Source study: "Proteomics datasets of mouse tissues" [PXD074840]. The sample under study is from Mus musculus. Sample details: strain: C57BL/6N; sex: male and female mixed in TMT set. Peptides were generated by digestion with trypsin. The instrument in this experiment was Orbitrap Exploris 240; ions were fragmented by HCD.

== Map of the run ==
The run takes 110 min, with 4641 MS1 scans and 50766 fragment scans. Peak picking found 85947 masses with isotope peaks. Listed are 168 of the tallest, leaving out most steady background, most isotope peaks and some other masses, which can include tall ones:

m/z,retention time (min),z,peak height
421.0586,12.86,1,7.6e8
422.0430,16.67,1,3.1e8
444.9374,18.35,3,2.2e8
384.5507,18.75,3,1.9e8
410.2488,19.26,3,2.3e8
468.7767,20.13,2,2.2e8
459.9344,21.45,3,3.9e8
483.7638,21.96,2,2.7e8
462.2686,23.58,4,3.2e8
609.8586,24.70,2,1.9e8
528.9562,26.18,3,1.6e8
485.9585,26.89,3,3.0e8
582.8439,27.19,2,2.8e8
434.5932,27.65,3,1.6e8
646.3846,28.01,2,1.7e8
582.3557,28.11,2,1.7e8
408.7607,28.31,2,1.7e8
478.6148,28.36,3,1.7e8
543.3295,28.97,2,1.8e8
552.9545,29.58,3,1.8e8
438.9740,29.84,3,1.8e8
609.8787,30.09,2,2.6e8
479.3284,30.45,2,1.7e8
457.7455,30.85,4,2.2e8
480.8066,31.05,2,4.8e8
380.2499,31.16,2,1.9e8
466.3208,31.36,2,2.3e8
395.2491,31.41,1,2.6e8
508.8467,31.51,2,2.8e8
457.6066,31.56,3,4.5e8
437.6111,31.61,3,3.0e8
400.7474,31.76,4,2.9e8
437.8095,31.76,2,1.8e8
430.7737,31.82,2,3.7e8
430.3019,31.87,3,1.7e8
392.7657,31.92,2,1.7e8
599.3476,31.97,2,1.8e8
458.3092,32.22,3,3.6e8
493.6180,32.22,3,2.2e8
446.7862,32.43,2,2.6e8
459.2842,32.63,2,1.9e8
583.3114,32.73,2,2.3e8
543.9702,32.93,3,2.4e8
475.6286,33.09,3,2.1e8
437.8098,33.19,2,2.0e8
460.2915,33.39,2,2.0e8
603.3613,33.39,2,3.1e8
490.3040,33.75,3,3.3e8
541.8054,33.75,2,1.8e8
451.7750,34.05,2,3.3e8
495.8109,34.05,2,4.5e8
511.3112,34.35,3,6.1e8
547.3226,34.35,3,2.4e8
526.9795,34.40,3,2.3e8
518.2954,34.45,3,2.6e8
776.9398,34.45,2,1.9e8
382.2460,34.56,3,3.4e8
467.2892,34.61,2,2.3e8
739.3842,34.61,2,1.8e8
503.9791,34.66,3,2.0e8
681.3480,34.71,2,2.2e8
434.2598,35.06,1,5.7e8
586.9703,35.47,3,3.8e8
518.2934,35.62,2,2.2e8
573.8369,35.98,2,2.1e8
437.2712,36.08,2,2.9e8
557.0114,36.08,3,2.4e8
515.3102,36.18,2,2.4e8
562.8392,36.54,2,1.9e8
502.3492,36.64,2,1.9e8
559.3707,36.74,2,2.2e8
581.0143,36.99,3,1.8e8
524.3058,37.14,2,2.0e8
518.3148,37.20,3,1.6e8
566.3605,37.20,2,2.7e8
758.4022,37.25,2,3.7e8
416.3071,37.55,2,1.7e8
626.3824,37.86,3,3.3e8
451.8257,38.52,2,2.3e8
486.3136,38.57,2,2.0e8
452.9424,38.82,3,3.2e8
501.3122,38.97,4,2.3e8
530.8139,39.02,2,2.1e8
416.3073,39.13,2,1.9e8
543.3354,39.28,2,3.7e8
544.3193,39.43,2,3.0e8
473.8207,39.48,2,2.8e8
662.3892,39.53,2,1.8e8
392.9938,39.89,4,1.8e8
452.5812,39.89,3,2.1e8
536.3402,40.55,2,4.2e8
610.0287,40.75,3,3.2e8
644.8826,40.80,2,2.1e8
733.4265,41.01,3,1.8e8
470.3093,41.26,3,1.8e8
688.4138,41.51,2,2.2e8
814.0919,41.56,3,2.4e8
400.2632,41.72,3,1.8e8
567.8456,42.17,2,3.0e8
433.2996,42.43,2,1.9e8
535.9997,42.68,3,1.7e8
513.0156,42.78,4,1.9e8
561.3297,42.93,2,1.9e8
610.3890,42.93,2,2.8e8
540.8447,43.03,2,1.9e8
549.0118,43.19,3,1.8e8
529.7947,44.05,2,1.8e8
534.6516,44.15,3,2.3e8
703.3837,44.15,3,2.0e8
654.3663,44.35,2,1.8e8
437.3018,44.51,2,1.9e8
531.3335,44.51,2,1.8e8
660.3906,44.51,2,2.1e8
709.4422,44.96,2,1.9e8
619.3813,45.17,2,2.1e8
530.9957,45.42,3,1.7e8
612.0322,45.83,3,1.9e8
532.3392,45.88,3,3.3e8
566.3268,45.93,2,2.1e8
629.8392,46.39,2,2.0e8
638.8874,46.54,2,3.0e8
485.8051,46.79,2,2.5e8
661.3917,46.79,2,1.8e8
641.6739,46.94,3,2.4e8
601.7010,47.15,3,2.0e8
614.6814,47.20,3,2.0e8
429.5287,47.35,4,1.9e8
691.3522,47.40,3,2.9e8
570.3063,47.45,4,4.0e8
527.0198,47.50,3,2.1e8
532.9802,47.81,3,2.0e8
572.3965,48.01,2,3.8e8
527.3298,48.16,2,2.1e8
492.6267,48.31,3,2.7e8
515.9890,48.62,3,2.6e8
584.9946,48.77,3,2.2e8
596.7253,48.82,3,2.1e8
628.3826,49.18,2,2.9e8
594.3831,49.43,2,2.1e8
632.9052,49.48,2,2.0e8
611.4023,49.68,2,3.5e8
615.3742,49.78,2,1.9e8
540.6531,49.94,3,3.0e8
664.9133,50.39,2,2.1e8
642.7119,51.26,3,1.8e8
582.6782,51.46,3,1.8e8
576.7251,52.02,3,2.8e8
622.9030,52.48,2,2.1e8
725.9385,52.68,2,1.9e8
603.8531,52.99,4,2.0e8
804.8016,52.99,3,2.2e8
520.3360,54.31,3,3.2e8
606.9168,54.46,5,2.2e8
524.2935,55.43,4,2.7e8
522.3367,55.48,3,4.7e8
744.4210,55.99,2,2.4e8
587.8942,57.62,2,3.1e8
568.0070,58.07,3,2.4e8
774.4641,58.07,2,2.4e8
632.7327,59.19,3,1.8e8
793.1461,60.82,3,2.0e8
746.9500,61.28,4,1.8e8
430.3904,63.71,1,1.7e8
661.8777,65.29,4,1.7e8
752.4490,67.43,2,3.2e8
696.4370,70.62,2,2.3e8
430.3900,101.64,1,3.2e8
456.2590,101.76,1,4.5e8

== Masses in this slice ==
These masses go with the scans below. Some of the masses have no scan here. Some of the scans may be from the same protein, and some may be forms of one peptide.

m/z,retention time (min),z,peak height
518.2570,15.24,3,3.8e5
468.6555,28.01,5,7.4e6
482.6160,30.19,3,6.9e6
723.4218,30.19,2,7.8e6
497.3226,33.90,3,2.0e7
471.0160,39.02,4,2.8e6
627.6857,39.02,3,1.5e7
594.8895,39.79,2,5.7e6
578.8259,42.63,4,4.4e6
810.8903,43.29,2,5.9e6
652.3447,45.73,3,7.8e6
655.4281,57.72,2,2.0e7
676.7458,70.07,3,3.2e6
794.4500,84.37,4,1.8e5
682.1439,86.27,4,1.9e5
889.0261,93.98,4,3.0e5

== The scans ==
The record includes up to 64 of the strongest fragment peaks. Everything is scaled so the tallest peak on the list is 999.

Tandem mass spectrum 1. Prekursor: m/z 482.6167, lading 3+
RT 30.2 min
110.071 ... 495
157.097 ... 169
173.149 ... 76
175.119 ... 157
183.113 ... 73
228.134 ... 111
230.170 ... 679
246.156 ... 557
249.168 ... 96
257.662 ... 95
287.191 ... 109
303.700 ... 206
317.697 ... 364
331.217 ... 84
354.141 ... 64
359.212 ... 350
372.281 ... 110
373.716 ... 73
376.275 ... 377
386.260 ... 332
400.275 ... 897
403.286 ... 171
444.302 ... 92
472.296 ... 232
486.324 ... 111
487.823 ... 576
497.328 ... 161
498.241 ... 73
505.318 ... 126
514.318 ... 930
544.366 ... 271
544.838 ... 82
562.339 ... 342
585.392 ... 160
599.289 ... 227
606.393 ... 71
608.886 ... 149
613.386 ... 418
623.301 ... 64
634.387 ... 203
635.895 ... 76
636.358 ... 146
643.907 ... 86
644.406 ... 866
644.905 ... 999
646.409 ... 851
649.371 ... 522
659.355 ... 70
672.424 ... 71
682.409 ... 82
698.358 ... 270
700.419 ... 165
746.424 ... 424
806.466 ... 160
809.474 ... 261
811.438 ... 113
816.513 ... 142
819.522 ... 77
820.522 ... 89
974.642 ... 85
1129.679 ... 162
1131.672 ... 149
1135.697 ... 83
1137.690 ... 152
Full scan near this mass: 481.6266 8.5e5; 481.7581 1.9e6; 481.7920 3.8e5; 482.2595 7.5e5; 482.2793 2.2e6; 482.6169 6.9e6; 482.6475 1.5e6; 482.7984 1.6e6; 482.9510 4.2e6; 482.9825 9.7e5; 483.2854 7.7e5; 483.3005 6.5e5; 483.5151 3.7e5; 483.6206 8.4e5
Sequences that fit:
#1 [TMT6plex]-GVQVSPSGEK[TMT6plex], confident, 99%
Ion assignments: 376.28 y1 | 505.32 y2 | 562.34 y3 | 649.37 y4 | 746.42 y5 | 373.72 y5 2+ | 287.19 b1 | 386.26 b2 | 514.32 b3 | 613.39 b4 | 700.42 b5 | 682.41 b5-H2O | 486.32 a3 | 585.39 a4 | 672.42 a5 | 230.17 tag ion

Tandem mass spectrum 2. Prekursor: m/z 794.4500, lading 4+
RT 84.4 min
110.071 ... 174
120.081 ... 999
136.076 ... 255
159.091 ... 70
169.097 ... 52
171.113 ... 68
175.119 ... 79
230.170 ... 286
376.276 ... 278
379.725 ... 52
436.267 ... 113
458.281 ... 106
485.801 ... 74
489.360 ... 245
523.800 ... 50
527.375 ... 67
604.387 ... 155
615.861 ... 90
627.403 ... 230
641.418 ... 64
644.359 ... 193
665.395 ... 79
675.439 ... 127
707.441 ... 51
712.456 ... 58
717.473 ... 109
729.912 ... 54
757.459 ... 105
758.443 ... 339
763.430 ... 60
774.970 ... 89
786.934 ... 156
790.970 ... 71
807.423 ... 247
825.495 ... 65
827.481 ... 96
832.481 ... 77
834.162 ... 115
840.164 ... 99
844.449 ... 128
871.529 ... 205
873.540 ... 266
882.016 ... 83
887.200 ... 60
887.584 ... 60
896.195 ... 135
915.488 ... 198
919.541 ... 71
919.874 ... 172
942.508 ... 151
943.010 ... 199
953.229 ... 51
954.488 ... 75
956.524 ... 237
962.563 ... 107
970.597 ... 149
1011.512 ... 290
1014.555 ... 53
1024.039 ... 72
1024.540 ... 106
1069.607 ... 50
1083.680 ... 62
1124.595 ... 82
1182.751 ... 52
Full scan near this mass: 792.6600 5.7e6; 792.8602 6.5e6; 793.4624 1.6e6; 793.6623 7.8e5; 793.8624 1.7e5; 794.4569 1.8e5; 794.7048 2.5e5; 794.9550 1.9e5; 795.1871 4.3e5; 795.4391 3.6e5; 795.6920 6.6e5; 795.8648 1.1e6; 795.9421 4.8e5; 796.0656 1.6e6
Sequences that fit:
#1 [TMT6plex]-ALVSEEGEGK[TMT6plex]NPVDYIQGLLDLK[TMT6plex], probable, 90%
Ion assignments: 376.28 y1 | 489.36 y2 | 604.39 y3 | 717.47 y4 | 887.58 y6 | 729.91 b10 2+ | 786.93 b11 2+ | 942.51 b14 2+ | 1024.04 b15 2+ | 136.08 Imm-Y | 230.17 tag ion | 943.01 b14 2+ iso1 | 1024.54 b15 2+ iso1
Probably mixed in: [TMT6plex]-ALINADELANDVAGAEALLDR (3+, m/z 795.09): 175.12 y1 | 527.38 b3 | 641.42 b4 | 712.46 b5 | 827.48 b6 | 844.45 y8 | 915.49 y9 | 956.52 b7 | 1014.56 y10 | 1069.61 b8

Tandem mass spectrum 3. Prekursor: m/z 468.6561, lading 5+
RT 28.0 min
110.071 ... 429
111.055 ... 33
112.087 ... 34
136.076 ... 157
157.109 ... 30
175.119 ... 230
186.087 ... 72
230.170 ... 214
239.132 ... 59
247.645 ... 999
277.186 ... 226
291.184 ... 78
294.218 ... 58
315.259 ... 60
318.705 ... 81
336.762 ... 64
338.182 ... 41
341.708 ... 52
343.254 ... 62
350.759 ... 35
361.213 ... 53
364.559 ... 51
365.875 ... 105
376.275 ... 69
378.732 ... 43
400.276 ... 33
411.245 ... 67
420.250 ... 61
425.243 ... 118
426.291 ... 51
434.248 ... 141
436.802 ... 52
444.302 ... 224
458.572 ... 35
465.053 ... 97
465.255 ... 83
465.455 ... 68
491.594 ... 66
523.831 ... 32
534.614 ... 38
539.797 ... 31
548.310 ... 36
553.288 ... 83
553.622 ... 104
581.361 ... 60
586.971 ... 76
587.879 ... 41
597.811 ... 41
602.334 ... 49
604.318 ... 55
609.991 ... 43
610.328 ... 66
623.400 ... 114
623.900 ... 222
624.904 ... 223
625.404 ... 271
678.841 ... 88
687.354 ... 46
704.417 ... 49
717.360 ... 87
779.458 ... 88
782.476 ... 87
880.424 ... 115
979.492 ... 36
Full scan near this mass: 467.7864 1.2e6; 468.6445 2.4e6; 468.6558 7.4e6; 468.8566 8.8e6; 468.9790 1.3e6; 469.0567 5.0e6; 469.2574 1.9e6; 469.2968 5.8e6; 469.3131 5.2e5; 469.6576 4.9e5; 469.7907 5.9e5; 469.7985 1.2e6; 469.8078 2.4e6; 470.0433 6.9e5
Sequences that fit:
#1 [TMT6plex]-ITHTGQVYDEK[TMT6plex]DYRR, confident, 99%
Ion assignments: 175.12 y1 | 247.65 y3 2+ | 548.31 y6 2+ | 365.88 y6 3+ | 458.57 y8 3+ | 491.59 y9 3+ | 553.29 y11 3+ | 586.97 y12 3+ | 343.25 b1 | 444.30 b2 | 581.36 b3 | 291.18 b3 2+ | 341.71 b4 2+ | 434.25 b6 2+ | 687.35 b10 2+ | 157.11 y1-H2O | 239.13 y3-NH3 2+ | 539.80 y6-NH3 2+ | 426.29 b2-H2O | 361.21 b5-H2O 2+ | 425.24 b6-H2O 2+ | 678.84 b10-NH3 2+ | 315.26 a1 | 465.05 precursor-H2O 5+ | 465.26 precursor-NH3 5+ | 186.09 int. GQ | 602.33 int. DEK[TMT6plex] | 717.36 int. DEK[TMT6plex]D | 110.07 Imm-H | 112.09 Imm-R-NH3 | 136.08 Imm-Y | 230.17 tag ion | 465.46 precursor-NH3 5+ iso1 | 553.62 y11 3+ iso1

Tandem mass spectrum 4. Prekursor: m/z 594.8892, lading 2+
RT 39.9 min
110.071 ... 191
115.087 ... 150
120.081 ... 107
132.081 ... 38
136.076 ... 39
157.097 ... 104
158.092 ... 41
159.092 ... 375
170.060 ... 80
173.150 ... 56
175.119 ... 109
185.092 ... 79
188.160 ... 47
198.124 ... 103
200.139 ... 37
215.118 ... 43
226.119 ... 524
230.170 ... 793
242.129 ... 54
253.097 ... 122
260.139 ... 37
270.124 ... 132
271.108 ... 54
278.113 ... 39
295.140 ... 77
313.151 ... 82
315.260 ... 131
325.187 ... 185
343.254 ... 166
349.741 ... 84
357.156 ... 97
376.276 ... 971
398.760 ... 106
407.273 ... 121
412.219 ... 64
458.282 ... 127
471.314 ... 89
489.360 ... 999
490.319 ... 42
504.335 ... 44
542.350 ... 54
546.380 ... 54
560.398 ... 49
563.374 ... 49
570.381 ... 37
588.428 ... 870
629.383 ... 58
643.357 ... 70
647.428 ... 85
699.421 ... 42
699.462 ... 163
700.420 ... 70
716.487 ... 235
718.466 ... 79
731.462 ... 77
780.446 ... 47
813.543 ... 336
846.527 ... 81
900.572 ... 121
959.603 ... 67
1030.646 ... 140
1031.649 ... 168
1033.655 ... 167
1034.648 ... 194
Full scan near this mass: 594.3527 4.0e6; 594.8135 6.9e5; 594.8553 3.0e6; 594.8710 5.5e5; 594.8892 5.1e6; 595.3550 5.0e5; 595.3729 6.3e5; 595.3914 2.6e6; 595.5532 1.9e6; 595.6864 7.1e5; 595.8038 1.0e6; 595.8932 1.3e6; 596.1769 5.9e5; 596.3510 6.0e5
Sequences that fit: no peptide assigned

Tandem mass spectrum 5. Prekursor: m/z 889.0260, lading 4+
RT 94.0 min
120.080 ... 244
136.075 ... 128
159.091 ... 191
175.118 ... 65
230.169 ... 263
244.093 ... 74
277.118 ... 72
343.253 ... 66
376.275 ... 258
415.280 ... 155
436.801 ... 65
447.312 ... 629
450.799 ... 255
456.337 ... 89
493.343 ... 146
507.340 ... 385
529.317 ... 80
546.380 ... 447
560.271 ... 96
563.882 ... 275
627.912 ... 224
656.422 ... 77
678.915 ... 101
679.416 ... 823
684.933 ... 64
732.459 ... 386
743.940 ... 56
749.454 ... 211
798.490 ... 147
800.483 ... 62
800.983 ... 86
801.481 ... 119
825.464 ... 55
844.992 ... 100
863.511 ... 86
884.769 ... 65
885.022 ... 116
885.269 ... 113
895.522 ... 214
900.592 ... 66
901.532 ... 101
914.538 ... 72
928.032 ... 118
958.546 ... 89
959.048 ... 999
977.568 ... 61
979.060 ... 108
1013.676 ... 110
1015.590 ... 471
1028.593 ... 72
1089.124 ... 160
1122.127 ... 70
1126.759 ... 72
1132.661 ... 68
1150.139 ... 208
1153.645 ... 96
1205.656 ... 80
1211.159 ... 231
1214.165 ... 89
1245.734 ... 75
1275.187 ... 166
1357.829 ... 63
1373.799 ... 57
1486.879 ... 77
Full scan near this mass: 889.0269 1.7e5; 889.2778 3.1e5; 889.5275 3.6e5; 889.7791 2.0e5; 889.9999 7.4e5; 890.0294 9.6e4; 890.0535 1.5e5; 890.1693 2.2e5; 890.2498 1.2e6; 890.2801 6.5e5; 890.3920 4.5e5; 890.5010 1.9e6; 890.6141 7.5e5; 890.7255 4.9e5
Sequences that fit:
#1 [TMT6plex]-K[TMT6plex]LEALLQGGEVEEVILQAEK[TMT6plex]ELSLAR, confident, 99%
Ion assignments: 175.12 y1 | 1245.73 y9 | 1373.80 y10 | 1486.88 y11 | 743.94 y11 2+ | 800.48 y12 2+ | 914.54 y14 2+ | 979.06 y15 2+ | 1028.59 y16 2+ | 1150.14 y19 2+ | 1214.17 y20 2+ | 415.28 b3 2+ | 900.59 b4 | 450.80 b4 2+ | 1013.68 b5 | 507.34 b5 2+ | 1126.76 b6 | 563.88 b6 2+ | 627.91 b7 2+ | 656.42 b8 2+ | 684.93 b9 2+ | 749.45 b10 2+ | 863.51 b12 2+ | 928.03 b13 2+ | 977.57 b14 2+ | 1205.66 y20-NH3 2+ | 884.77 precursor-NH3 4+ | 244.09 int. GGE | 230.17 tag ion | 800.98 y12 2+ iso1 | 801.48 y12 2+ iso2 | 885.02 precursor-NH3 4+ iso1 | 885.27 precursor-NH3 4+ iso2
Probably mixed in: [TMT6plex]-LIINDAMK[TMT6plex]PFSLDIFEDQLYWVAK[TMT6plex] (4+, m/z 890.00): 376.28 y1 | 447.31 y2 | 456.34 b2 | 546.38 y3 | 732.46 y4 | 798.49 b5 | 895.52 y5 | 1357.83 b8

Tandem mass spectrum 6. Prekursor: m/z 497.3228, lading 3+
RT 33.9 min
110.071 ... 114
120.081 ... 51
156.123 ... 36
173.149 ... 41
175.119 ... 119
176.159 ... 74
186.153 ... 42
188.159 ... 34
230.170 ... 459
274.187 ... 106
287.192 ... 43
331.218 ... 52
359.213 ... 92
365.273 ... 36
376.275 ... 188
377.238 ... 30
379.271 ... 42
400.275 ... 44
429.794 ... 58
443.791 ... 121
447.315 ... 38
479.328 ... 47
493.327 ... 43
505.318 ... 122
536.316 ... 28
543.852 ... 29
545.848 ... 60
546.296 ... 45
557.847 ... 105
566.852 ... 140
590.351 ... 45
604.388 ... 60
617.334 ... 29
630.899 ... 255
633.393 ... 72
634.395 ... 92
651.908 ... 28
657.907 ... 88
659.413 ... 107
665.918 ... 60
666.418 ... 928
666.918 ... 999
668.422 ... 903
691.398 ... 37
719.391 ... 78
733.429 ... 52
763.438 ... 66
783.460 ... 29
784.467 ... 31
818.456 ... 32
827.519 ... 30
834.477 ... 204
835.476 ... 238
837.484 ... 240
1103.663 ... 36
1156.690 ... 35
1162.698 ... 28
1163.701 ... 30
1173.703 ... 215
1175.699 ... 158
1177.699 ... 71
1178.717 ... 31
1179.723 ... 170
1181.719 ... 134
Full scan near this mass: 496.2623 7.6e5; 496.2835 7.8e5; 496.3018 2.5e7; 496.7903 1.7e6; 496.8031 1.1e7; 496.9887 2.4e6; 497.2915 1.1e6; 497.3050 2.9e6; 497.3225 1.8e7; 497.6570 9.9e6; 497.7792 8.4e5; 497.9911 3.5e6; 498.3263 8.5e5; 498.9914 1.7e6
Sequences that fit:
#1 [TMT6plex]-GLK[TMT6plex]EVEK[TMT6plex], probable, 90%
Ion assignments: 376.28 y1 | 505.32 y2 | 604.39 y3 | 733.43 y4 | 545.85 y5 2+ | 287.19 b1 | 400.28 b2 | 379.27 b3 2+ | 443.79 b4 2+ | 493.33 b5 2+ | 557.85 b6 2+ | 230.17 tag ion

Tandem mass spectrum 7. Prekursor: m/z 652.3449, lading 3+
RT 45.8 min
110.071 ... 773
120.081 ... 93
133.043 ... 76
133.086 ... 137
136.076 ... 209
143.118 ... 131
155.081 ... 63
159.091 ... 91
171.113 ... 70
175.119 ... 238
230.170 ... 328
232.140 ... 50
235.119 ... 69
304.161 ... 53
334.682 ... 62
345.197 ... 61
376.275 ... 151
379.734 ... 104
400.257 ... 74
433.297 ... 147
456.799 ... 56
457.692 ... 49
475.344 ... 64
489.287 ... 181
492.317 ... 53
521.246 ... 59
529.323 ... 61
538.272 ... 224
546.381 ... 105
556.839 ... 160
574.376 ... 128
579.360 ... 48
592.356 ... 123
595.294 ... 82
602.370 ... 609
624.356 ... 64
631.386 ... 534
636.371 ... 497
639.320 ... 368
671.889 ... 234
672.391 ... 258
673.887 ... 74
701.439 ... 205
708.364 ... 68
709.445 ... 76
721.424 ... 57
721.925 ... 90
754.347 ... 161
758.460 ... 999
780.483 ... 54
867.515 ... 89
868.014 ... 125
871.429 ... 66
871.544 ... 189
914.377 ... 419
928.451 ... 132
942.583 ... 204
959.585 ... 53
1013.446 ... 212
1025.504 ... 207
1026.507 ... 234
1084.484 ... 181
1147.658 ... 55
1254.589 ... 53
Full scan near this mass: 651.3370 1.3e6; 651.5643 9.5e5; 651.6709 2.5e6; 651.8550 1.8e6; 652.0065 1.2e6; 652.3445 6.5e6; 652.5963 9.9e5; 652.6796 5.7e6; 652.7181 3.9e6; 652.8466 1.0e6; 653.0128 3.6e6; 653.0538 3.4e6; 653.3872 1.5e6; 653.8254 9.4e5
Sequences that fit:
#1 [TMT6plex]-TTGLVGLAVC[Carbamidomethyl]DTPHER, confident, 99%
Ion assignments: 175.12 y1 | 304.16 y2 | 538.27 y4 | 639.32 y5 | 754.35 y6 | 914.38 y7 | 457.69 y7 2+ | 1013.45 y8 | 1084.48 y9 | 1254.59 y11 | 489.29 b3 | 602.37 b4 | 701.44 b5 | 758.46 b6 | 871.54 b7 | 942.58 b8 | 521.25 y4-NH3 | 574.38 a4 | 143.12 int. GL-CO | 171.11 int. GL | 235.12 int. PH | 110.07 Imm-H | 133.04 Imm-C(cam) | 230.17 tag ion

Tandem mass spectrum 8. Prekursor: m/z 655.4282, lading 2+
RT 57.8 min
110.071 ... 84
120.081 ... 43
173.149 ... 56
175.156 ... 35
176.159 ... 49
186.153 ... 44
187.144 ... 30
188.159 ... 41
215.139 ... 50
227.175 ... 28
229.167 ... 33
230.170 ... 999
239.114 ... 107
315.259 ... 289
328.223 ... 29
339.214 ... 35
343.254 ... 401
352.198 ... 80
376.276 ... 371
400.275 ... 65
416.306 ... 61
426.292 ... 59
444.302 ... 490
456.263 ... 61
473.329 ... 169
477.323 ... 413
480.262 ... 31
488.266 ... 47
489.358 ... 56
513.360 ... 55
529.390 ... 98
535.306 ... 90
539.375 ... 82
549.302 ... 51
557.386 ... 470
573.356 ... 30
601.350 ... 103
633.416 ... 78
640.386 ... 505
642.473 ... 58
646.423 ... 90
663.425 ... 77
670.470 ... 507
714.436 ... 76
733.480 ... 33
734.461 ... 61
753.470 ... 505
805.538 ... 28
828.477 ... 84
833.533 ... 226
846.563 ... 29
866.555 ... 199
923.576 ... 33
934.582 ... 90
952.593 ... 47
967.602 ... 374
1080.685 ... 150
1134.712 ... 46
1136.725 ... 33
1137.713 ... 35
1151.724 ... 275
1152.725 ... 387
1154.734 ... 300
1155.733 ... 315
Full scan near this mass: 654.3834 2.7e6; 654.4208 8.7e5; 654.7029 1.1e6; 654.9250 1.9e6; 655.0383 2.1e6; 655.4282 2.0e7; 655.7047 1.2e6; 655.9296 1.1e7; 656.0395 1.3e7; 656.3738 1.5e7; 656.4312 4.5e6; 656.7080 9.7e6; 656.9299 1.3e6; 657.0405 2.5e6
Sequences that fit:
#1 [TMT6plex]-LTILYTK[TMT6plex], confident, 99%
Ion assignments: 376.28 y1 | 477.32 y2 | 640.39 y3 | 753.47 y4 | 866.56 y5 | 967.60 y6 | 343.25 b1 | 444.30 b2 | 557.39 b3 | 670.47 b4 | 833.53 b5 | 934.58 b6 | 426.29 b2-H2O | 539.38 b3-H2O | 315.26 a1 | 416.31 a2 | 529.39 a3 | 642.47 a4 | 805.54 a5 | 646.42 precursor-H2O 2+ | 187.14 int. TI-CO | 215.14 int. TI | 227.18 int. IL | 328.22 int. TIL | 230.17 tag ion
Probably mixed in: [TMT6plex]-SGNIINMSSVASSIK[TMT6plex] (3+, m/z 656.04): 488.27 b3 | 489.36 y2 | 601.35 b4 | 663.43 y4 | 714.44 b5 | 734.46 y5 | 828.48 b6

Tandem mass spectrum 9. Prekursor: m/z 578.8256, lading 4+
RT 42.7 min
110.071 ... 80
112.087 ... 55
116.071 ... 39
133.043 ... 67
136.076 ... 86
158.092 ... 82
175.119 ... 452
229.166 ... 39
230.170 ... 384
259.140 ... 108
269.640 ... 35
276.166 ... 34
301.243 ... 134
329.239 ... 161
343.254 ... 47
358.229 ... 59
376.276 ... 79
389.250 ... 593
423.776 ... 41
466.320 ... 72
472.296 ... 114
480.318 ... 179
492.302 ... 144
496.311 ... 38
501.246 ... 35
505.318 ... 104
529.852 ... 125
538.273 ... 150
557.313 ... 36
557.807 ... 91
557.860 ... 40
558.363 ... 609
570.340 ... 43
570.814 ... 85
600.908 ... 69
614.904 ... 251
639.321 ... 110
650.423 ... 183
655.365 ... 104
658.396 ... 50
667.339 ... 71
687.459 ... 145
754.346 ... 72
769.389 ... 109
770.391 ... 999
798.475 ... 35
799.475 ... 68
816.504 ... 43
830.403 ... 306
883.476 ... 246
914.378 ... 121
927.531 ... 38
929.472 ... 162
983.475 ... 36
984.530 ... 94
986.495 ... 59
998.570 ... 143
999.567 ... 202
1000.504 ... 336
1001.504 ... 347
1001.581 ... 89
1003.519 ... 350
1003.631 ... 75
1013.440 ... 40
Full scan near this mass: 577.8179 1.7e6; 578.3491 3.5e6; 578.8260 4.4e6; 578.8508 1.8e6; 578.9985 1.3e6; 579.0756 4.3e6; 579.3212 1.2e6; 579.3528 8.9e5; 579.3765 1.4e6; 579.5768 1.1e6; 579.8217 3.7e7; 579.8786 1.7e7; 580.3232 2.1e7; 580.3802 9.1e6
Compared with scan 7, the neutral mass is about 357.26 Da heavier. Recurring here: scan 7's y1, y4, y5, y6, y7 and y8.
Sequences that fit:
#1 [TMT6plex]-K[TMT6plex]TTGLVGLAVC[Carbamidomethyl]DTPHER, confident, 99%
Ion assignments: 175.12 y1 | 538.27 y4 | 269.64 y4 2+ | 639.32 y5 | 754.35 y6 | 914.38 y7 | 1013.44 y8 | 423.78 b4 2+ | 480.32 b5 2+ | 529.85 b6 2+ | 558.36 b7 2+ | 614.90 b8 2+ | 650.42 b9 2+ | 158.09 y1-NH3 | 927.53 b14-H2O 2+ | 110.07 Imm-H | 112.09 Imm-R-NH3 | 133.04 Imm-C(cam) | 230.17 tag ion

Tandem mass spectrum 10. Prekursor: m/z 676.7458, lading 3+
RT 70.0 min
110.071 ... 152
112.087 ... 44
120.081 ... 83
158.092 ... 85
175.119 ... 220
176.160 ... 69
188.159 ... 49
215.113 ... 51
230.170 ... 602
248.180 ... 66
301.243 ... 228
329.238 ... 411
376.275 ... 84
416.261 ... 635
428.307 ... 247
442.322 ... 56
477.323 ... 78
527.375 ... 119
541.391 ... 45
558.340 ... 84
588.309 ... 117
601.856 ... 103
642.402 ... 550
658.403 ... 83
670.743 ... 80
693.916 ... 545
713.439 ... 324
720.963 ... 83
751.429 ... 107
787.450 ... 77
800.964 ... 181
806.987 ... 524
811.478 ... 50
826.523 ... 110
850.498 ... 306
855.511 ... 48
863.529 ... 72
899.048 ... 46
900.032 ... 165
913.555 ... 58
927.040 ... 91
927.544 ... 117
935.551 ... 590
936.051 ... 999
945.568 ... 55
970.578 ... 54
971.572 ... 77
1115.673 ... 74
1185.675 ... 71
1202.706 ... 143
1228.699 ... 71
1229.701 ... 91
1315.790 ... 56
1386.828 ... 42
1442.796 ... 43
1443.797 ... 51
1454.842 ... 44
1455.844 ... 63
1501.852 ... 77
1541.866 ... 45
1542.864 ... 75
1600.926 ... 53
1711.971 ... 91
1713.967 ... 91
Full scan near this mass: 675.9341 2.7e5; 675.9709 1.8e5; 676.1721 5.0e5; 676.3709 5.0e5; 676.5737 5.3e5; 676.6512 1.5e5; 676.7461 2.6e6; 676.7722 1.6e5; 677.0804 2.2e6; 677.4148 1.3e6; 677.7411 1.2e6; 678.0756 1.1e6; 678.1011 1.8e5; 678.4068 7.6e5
Sequences that fit:
#1 [TMT6plex]-VVVDALSGLK[TMT6plex]GDLAGR, confident, 99%
Ion assignments: 175.12 y1 | 416.26 y4 | 588.31 y6 | 945.57 y7 | 1115.67 y9 | 558.34 y9 2+ | 1202.71 y10 | 601.86 y10 2+ | 1315.79 y11 | 658.40 y11 2+ | 1386.83 y12 | 693.92 y12 2+ | 1501.85 y13 | 751.43 y13 2+ | 1600.93 y14 | 800.96 y14 2+ | 850.50 y15 2+ | 329.24 b1 | 428.31 b2 | 527.38 b3 | 642.40 b4 | 713.44 b5 | 826.52 b6 | 913.56 b7 | 970.58 b8 | 720.96 b10 2+ | 806.99 b12 2+ | 863.53 b13 2+ | 899.05 b14 2+ | 158.09 y1-NH3 | 215.11 y2-NH3 | 1185.68 y10-NH3 | 301.24 a1 | 670.74 precursor-H2O 3+ | 112.09 Imm-R-NH3 | 230.17 tag ion

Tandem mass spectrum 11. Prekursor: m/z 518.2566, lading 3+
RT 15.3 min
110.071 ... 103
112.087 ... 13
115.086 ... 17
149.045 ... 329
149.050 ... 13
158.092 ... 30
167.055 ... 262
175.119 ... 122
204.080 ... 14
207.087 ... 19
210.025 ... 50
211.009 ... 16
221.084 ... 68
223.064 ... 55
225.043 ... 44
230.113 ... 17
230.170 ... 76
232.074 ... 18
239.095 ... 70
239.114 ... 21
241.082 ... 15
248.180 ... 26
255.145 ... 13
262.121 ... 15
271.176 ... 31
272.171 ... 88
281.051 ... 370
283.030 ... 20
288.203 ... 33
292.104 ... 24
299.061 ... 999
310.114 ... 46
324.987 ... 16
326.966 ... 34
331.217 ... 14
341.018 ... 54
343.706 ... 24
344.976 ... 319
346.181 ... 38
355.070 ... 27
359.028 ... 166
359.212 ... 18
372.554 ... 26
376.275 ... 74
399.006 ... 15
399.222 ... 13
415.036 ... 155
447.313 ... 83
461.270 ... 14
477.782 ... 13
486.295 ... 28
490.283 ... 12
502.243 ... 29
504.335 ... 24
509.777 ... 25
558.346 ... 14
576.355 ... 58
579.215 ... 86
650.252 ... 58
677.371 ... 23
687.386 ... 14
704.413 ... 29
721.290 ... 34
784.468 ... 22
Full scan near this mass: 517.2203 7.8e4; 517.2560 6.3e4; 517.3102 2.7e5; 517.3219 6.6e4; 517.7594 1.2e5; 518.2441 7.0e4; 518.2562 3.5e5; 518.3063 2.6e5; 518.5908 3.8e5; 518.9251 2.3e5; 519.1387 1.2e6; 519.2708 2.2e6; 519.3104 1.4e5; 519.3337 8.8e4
Sequences that fit:
#1 HGDPGDAAQQEAK[TMT6plex], probable, 90%
Ion assignments: 376.28 y1 | 447.31 y2 | 576.36 y3 | 704.41 y4 | 310.11 b3 | 579.22 b6 | 650.25 b7 | 721.29 b8 | 558.35 y3-H2O | 687.39 y4-NH3 | 343.71 y4-H2O 2+ | 292.10 b3-H2O | 110.07 Imm-H | 230.17 tag ion

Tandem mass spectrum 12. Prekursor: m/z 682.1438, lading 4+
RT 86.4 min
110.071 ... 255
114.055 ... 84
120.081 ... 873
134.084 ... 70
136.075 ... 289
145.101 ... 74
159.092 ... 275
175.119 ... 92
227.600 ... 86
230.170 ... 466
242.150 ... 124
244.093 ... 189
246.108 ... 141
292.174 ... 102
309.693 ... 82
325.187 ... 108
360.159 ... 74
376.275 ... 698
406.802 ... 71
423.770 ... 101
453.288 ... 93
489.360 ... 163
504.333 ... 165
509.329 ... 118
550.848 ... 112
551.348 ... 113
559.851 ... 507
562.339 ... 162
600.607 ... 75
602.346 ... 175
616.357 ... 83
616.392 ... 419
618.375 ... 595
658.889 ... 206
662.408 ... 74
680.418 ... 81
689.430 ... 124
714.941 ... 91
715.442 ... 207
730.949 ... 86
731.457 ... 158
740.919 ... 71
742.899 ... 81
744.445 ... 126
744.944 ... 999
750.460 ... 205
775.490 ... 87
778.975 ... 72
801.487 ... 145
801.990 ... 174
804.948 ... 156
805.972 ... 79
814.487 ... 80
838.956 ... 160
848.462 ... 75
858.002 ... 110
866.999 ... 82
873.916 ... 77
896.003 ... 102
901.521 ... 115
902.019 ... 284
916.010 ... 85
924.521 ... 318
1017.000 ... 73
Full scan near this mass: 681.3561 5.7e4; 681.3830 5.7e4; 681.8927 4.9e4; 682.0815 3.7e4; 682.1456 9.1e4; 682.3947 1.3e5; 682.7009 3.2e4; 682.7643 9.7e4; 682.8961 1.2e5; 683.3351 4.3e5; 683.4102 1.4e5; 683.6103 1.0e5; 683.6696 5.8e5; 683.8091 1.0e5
Sequences that fit:
#1 [TMT6plex]-GK[TMT6plex]PYLTLEQLMDFINQK[TMT6plex], confident, 99%
Ion assignments: 376.28 y1 | 504.33 y2 | 618.38 y3 | 309.69 y3 2+ | 731.46 y4 | 509.33 b5 2+ | 559.85 b6 2+ | 616.39 b7 2+ | 744.94 b9 2+ | 801.49 b10 2+ | 867.00 b11 2+ | 924.52 b12 2+ | 550.85 b6-H2O 2+ | 858.00 b11-H2O 2+ | 916.01 b12-NH3 2+ | 242.15 int. QL | 360.16 int. LMD | 120.08 Imm-F | 136.08 Imm-Y | 230.17 tag ion | 551.35 b6-H2O 2+ iso1 | 801.99 b10 2+ iso1

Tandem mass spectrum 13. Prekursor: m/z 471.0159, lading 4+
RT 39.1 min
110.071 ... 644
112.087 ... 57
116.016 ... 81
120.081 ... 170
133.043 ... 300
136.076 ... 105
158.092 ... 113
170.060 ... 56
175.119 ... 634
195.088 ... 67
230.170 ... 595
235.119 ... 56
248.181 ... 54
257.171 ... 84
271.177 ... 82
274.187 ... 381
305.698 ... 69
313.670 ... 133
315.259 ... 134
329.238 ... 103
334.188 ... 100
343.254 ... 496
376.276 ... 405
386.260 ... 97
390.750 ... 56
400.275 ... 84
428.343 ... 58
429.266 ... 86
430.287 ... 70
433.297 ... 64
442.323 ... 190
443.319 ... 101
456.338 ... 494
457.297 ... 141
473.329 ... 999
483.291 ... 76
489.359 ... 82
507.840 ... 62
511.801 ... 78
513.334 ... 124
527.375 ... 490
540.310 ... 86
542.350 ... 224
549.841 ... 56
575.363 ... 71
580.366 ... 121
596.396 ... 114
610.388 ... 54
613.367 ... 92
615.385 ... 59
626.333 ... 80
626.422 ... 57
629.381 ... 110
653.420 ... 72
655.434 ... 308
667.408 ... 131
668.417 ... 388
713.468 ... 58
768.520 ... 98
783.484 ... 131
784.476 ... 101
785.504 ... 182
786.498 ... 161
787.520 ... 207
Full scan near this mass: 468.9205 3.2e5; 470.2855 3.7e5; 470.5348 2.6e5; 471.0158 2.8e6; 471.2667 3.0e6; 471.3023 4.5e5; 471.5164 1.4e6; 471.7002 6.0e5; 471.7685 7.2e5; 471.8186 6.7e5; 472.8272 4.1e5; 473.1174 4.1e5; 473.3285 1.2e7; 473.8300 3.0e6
Sequences that fit:
#1 [TMT6plex]-IIAC[Carbamidomethyl]DGGGGALGHPK[TMT6plex], confident, 99%
Ion assignments: 376.28 y1 | 473.33 y2 | 610.39 y3 | 305.70 y3 2+ | 667.41 y4 | 390.75 y5 2+ | 483.29 y8 2+ | 511.80 y9 2+ | 540.31 y10 2+ | 343.25 b1 | 456.34 b2 | 527.38 b3 | 315.26 a1 | 428.34 a2 | 110.07 Imm-H | 133.04 Imm-C(cam) | 230.17 tag ion

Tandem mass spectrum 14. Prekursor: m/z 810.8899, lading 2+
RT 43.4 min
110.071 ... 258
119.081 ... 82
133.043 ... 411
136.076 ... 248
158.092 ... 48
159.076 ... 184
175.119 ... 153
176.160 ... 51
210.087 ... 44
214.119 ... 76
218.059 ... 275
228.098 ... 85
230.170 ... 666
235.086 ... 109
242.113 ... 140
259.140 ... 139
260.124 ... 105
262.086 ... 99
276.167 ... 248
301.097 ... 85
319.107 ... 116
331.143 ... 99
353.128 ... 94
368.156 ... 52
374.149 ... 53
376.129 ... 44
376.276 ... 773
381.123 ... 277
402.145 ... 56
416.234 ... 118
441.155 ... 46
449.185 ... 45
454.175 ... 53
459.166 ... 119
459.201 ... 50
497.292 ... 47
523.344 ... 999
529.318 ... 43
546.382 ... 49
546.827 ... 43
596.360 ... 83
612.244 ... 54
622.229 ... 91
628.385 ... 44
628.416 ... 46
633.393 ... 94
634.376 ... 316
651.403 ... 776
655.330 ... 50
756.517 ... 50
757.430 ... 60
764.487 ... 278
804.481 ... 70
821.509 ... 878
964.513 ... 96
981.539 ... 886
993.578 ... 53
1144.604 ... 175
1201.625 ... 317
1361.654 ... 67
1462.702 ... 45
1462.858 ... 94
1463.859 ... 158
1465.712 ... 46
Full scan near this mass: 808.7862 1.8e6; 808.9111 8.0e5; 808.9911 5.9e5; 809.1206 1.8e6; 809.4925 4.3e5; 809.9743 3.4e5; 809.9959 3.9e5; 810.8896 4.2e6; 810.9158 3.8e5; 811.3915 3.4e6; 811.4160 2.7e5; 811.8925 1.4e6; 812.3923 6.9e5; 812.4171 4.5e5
Sequences that fit:
#1 TGTC[Carbamidomethyl]GYC[Carbamidomethyl]GLQFK[TMT6plex], confident, 99%
Ion assignments: 376.28 y1 | 523.34 y2 | 651.40 y3 | 764.49 y4 | 821.51 y5 | 981.54 y6 | 1144.60 y7 | 1201.63 y8 | 1361.65 y9 | 1462.70 y10 | 159.08 b2 | 260.12 b3 | 633.39 y3-H2O | 634.38 y3-NH3 | 804.48 y5-NH3 | 964.51 y6-NH3 | 242.11 b3-H2O | 402.15 b4-H2O | 459.17 b5-H2O | 622.23 b6-H2O | 218.06 int. C[Carbamidomethyl]G | 262.09 int. TC[Carbamidomethyl] | 301.10 int. GTC[Carbamidomethyl]-H2O | 319.11 int. GTC[Carbamidomethyl] | 331.14 int. C[Carbamidomethyl]GL | 376.13 int. GTC[Carbamidomethyl]G | 381.12 int. C[Carbamidomethyl]GY | 459.20 int. C[Carbamidomethyl]GLQ | 133.04 Imm-C(cam) | 136.08 Imm-Y | 230.17 tag ion

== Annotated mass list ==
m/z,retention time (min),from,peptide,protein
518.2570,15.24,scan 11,HGDPGDAAQQEAK[TMT6plex],Pdcd5
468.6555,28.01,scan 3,[TMT6plex]-ITHTGQVYDEK[TMT6plex]DYRR,Ndufs6
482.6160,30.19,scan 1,[TMT6plex]-GVQVSPSGEK[TMT6plex],Ndufs6
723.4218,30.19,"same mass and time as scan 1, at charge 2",[TMT6plex]-GVQVSPSGEK[TMT6plex],Ndufs6
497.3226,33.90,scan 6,[TMT6plex]-GLK[TMT6plex]EVEK[TMT6plex],Ckmt1
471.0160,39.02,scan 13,[TMT6plex]-IIAC[Carbamidomethyl]DGGGGALGHPK[TMT6plex],Ndufs6
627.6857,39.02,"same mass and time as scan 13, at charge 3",[TMT6plex]-IIAC[Carbamidomethyl]DGGGGALGHPK[TMT6plex],Ndufs6
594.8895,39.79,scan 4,no label,-
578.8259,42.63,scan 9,[TMT6plex]-K[TMT6plex]TTGLVGLAVC[Carbamidomethyl]DTPHER,Ndufa5
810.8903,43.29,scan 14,TGTC[Carbamidomethyl]GYC[Carbamidomethyl]GLQFK[TMT6plex],Ndufs6
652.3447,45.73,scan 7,[TMT6plex]-TTGLVGLAVC[Carbamidomethyl]DTPHER,Ndufa5
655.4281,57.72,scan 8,[TMT6plex]-LTILYTK[TMT6plex],Ndufa5
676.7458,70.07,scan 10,[TMT6plex]-VVVDALSGLK[TMT6plex]GDLAGR,Ckmt1
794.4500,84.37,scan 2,[TMT6plex]-ALVSEEGEGK[TMT6plex]NPVDYIQGLLDLK[TMT6plex],Cul3
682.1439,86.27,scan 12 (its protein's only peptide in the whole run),[TMT6plex]-GK[TMT6plex]PYLTLEQLMDFINQK[TMT6plex],Plcb3 (rests on one peptide)
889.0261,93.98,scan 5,[TMT6plex]-K[TMT6plex]LEALLQGGEVEEVILQAEK[TMT6plex]ELSLAR,Ndufa5

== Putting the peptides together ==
- Scans 1, 3, 13 and 14: 4 peptides of NADH dehydrogenase [ubiquinone] iron-sulfur protein 6, mitochondrial (Ndufs6, P52503). These scans cover residues 21-45, 76-90 and 101-112 of its 116 residues.
- Scans 5, 7, 8 and 9: 4 peptides of NADH dehydrogenase [ubiquinone] 1 alpha subcomplex subunit 5 (Ndufa5, Q9CPP6). These scans cover residues 7-30 and 67-92 of its 116 residues.
- Scans 6 and 10: 2 peptides of Creatine kinase U-type, mitochondrial (Ckmt1, P30275). These scans cover residues 191-206 and 290-296 of its 418 residues.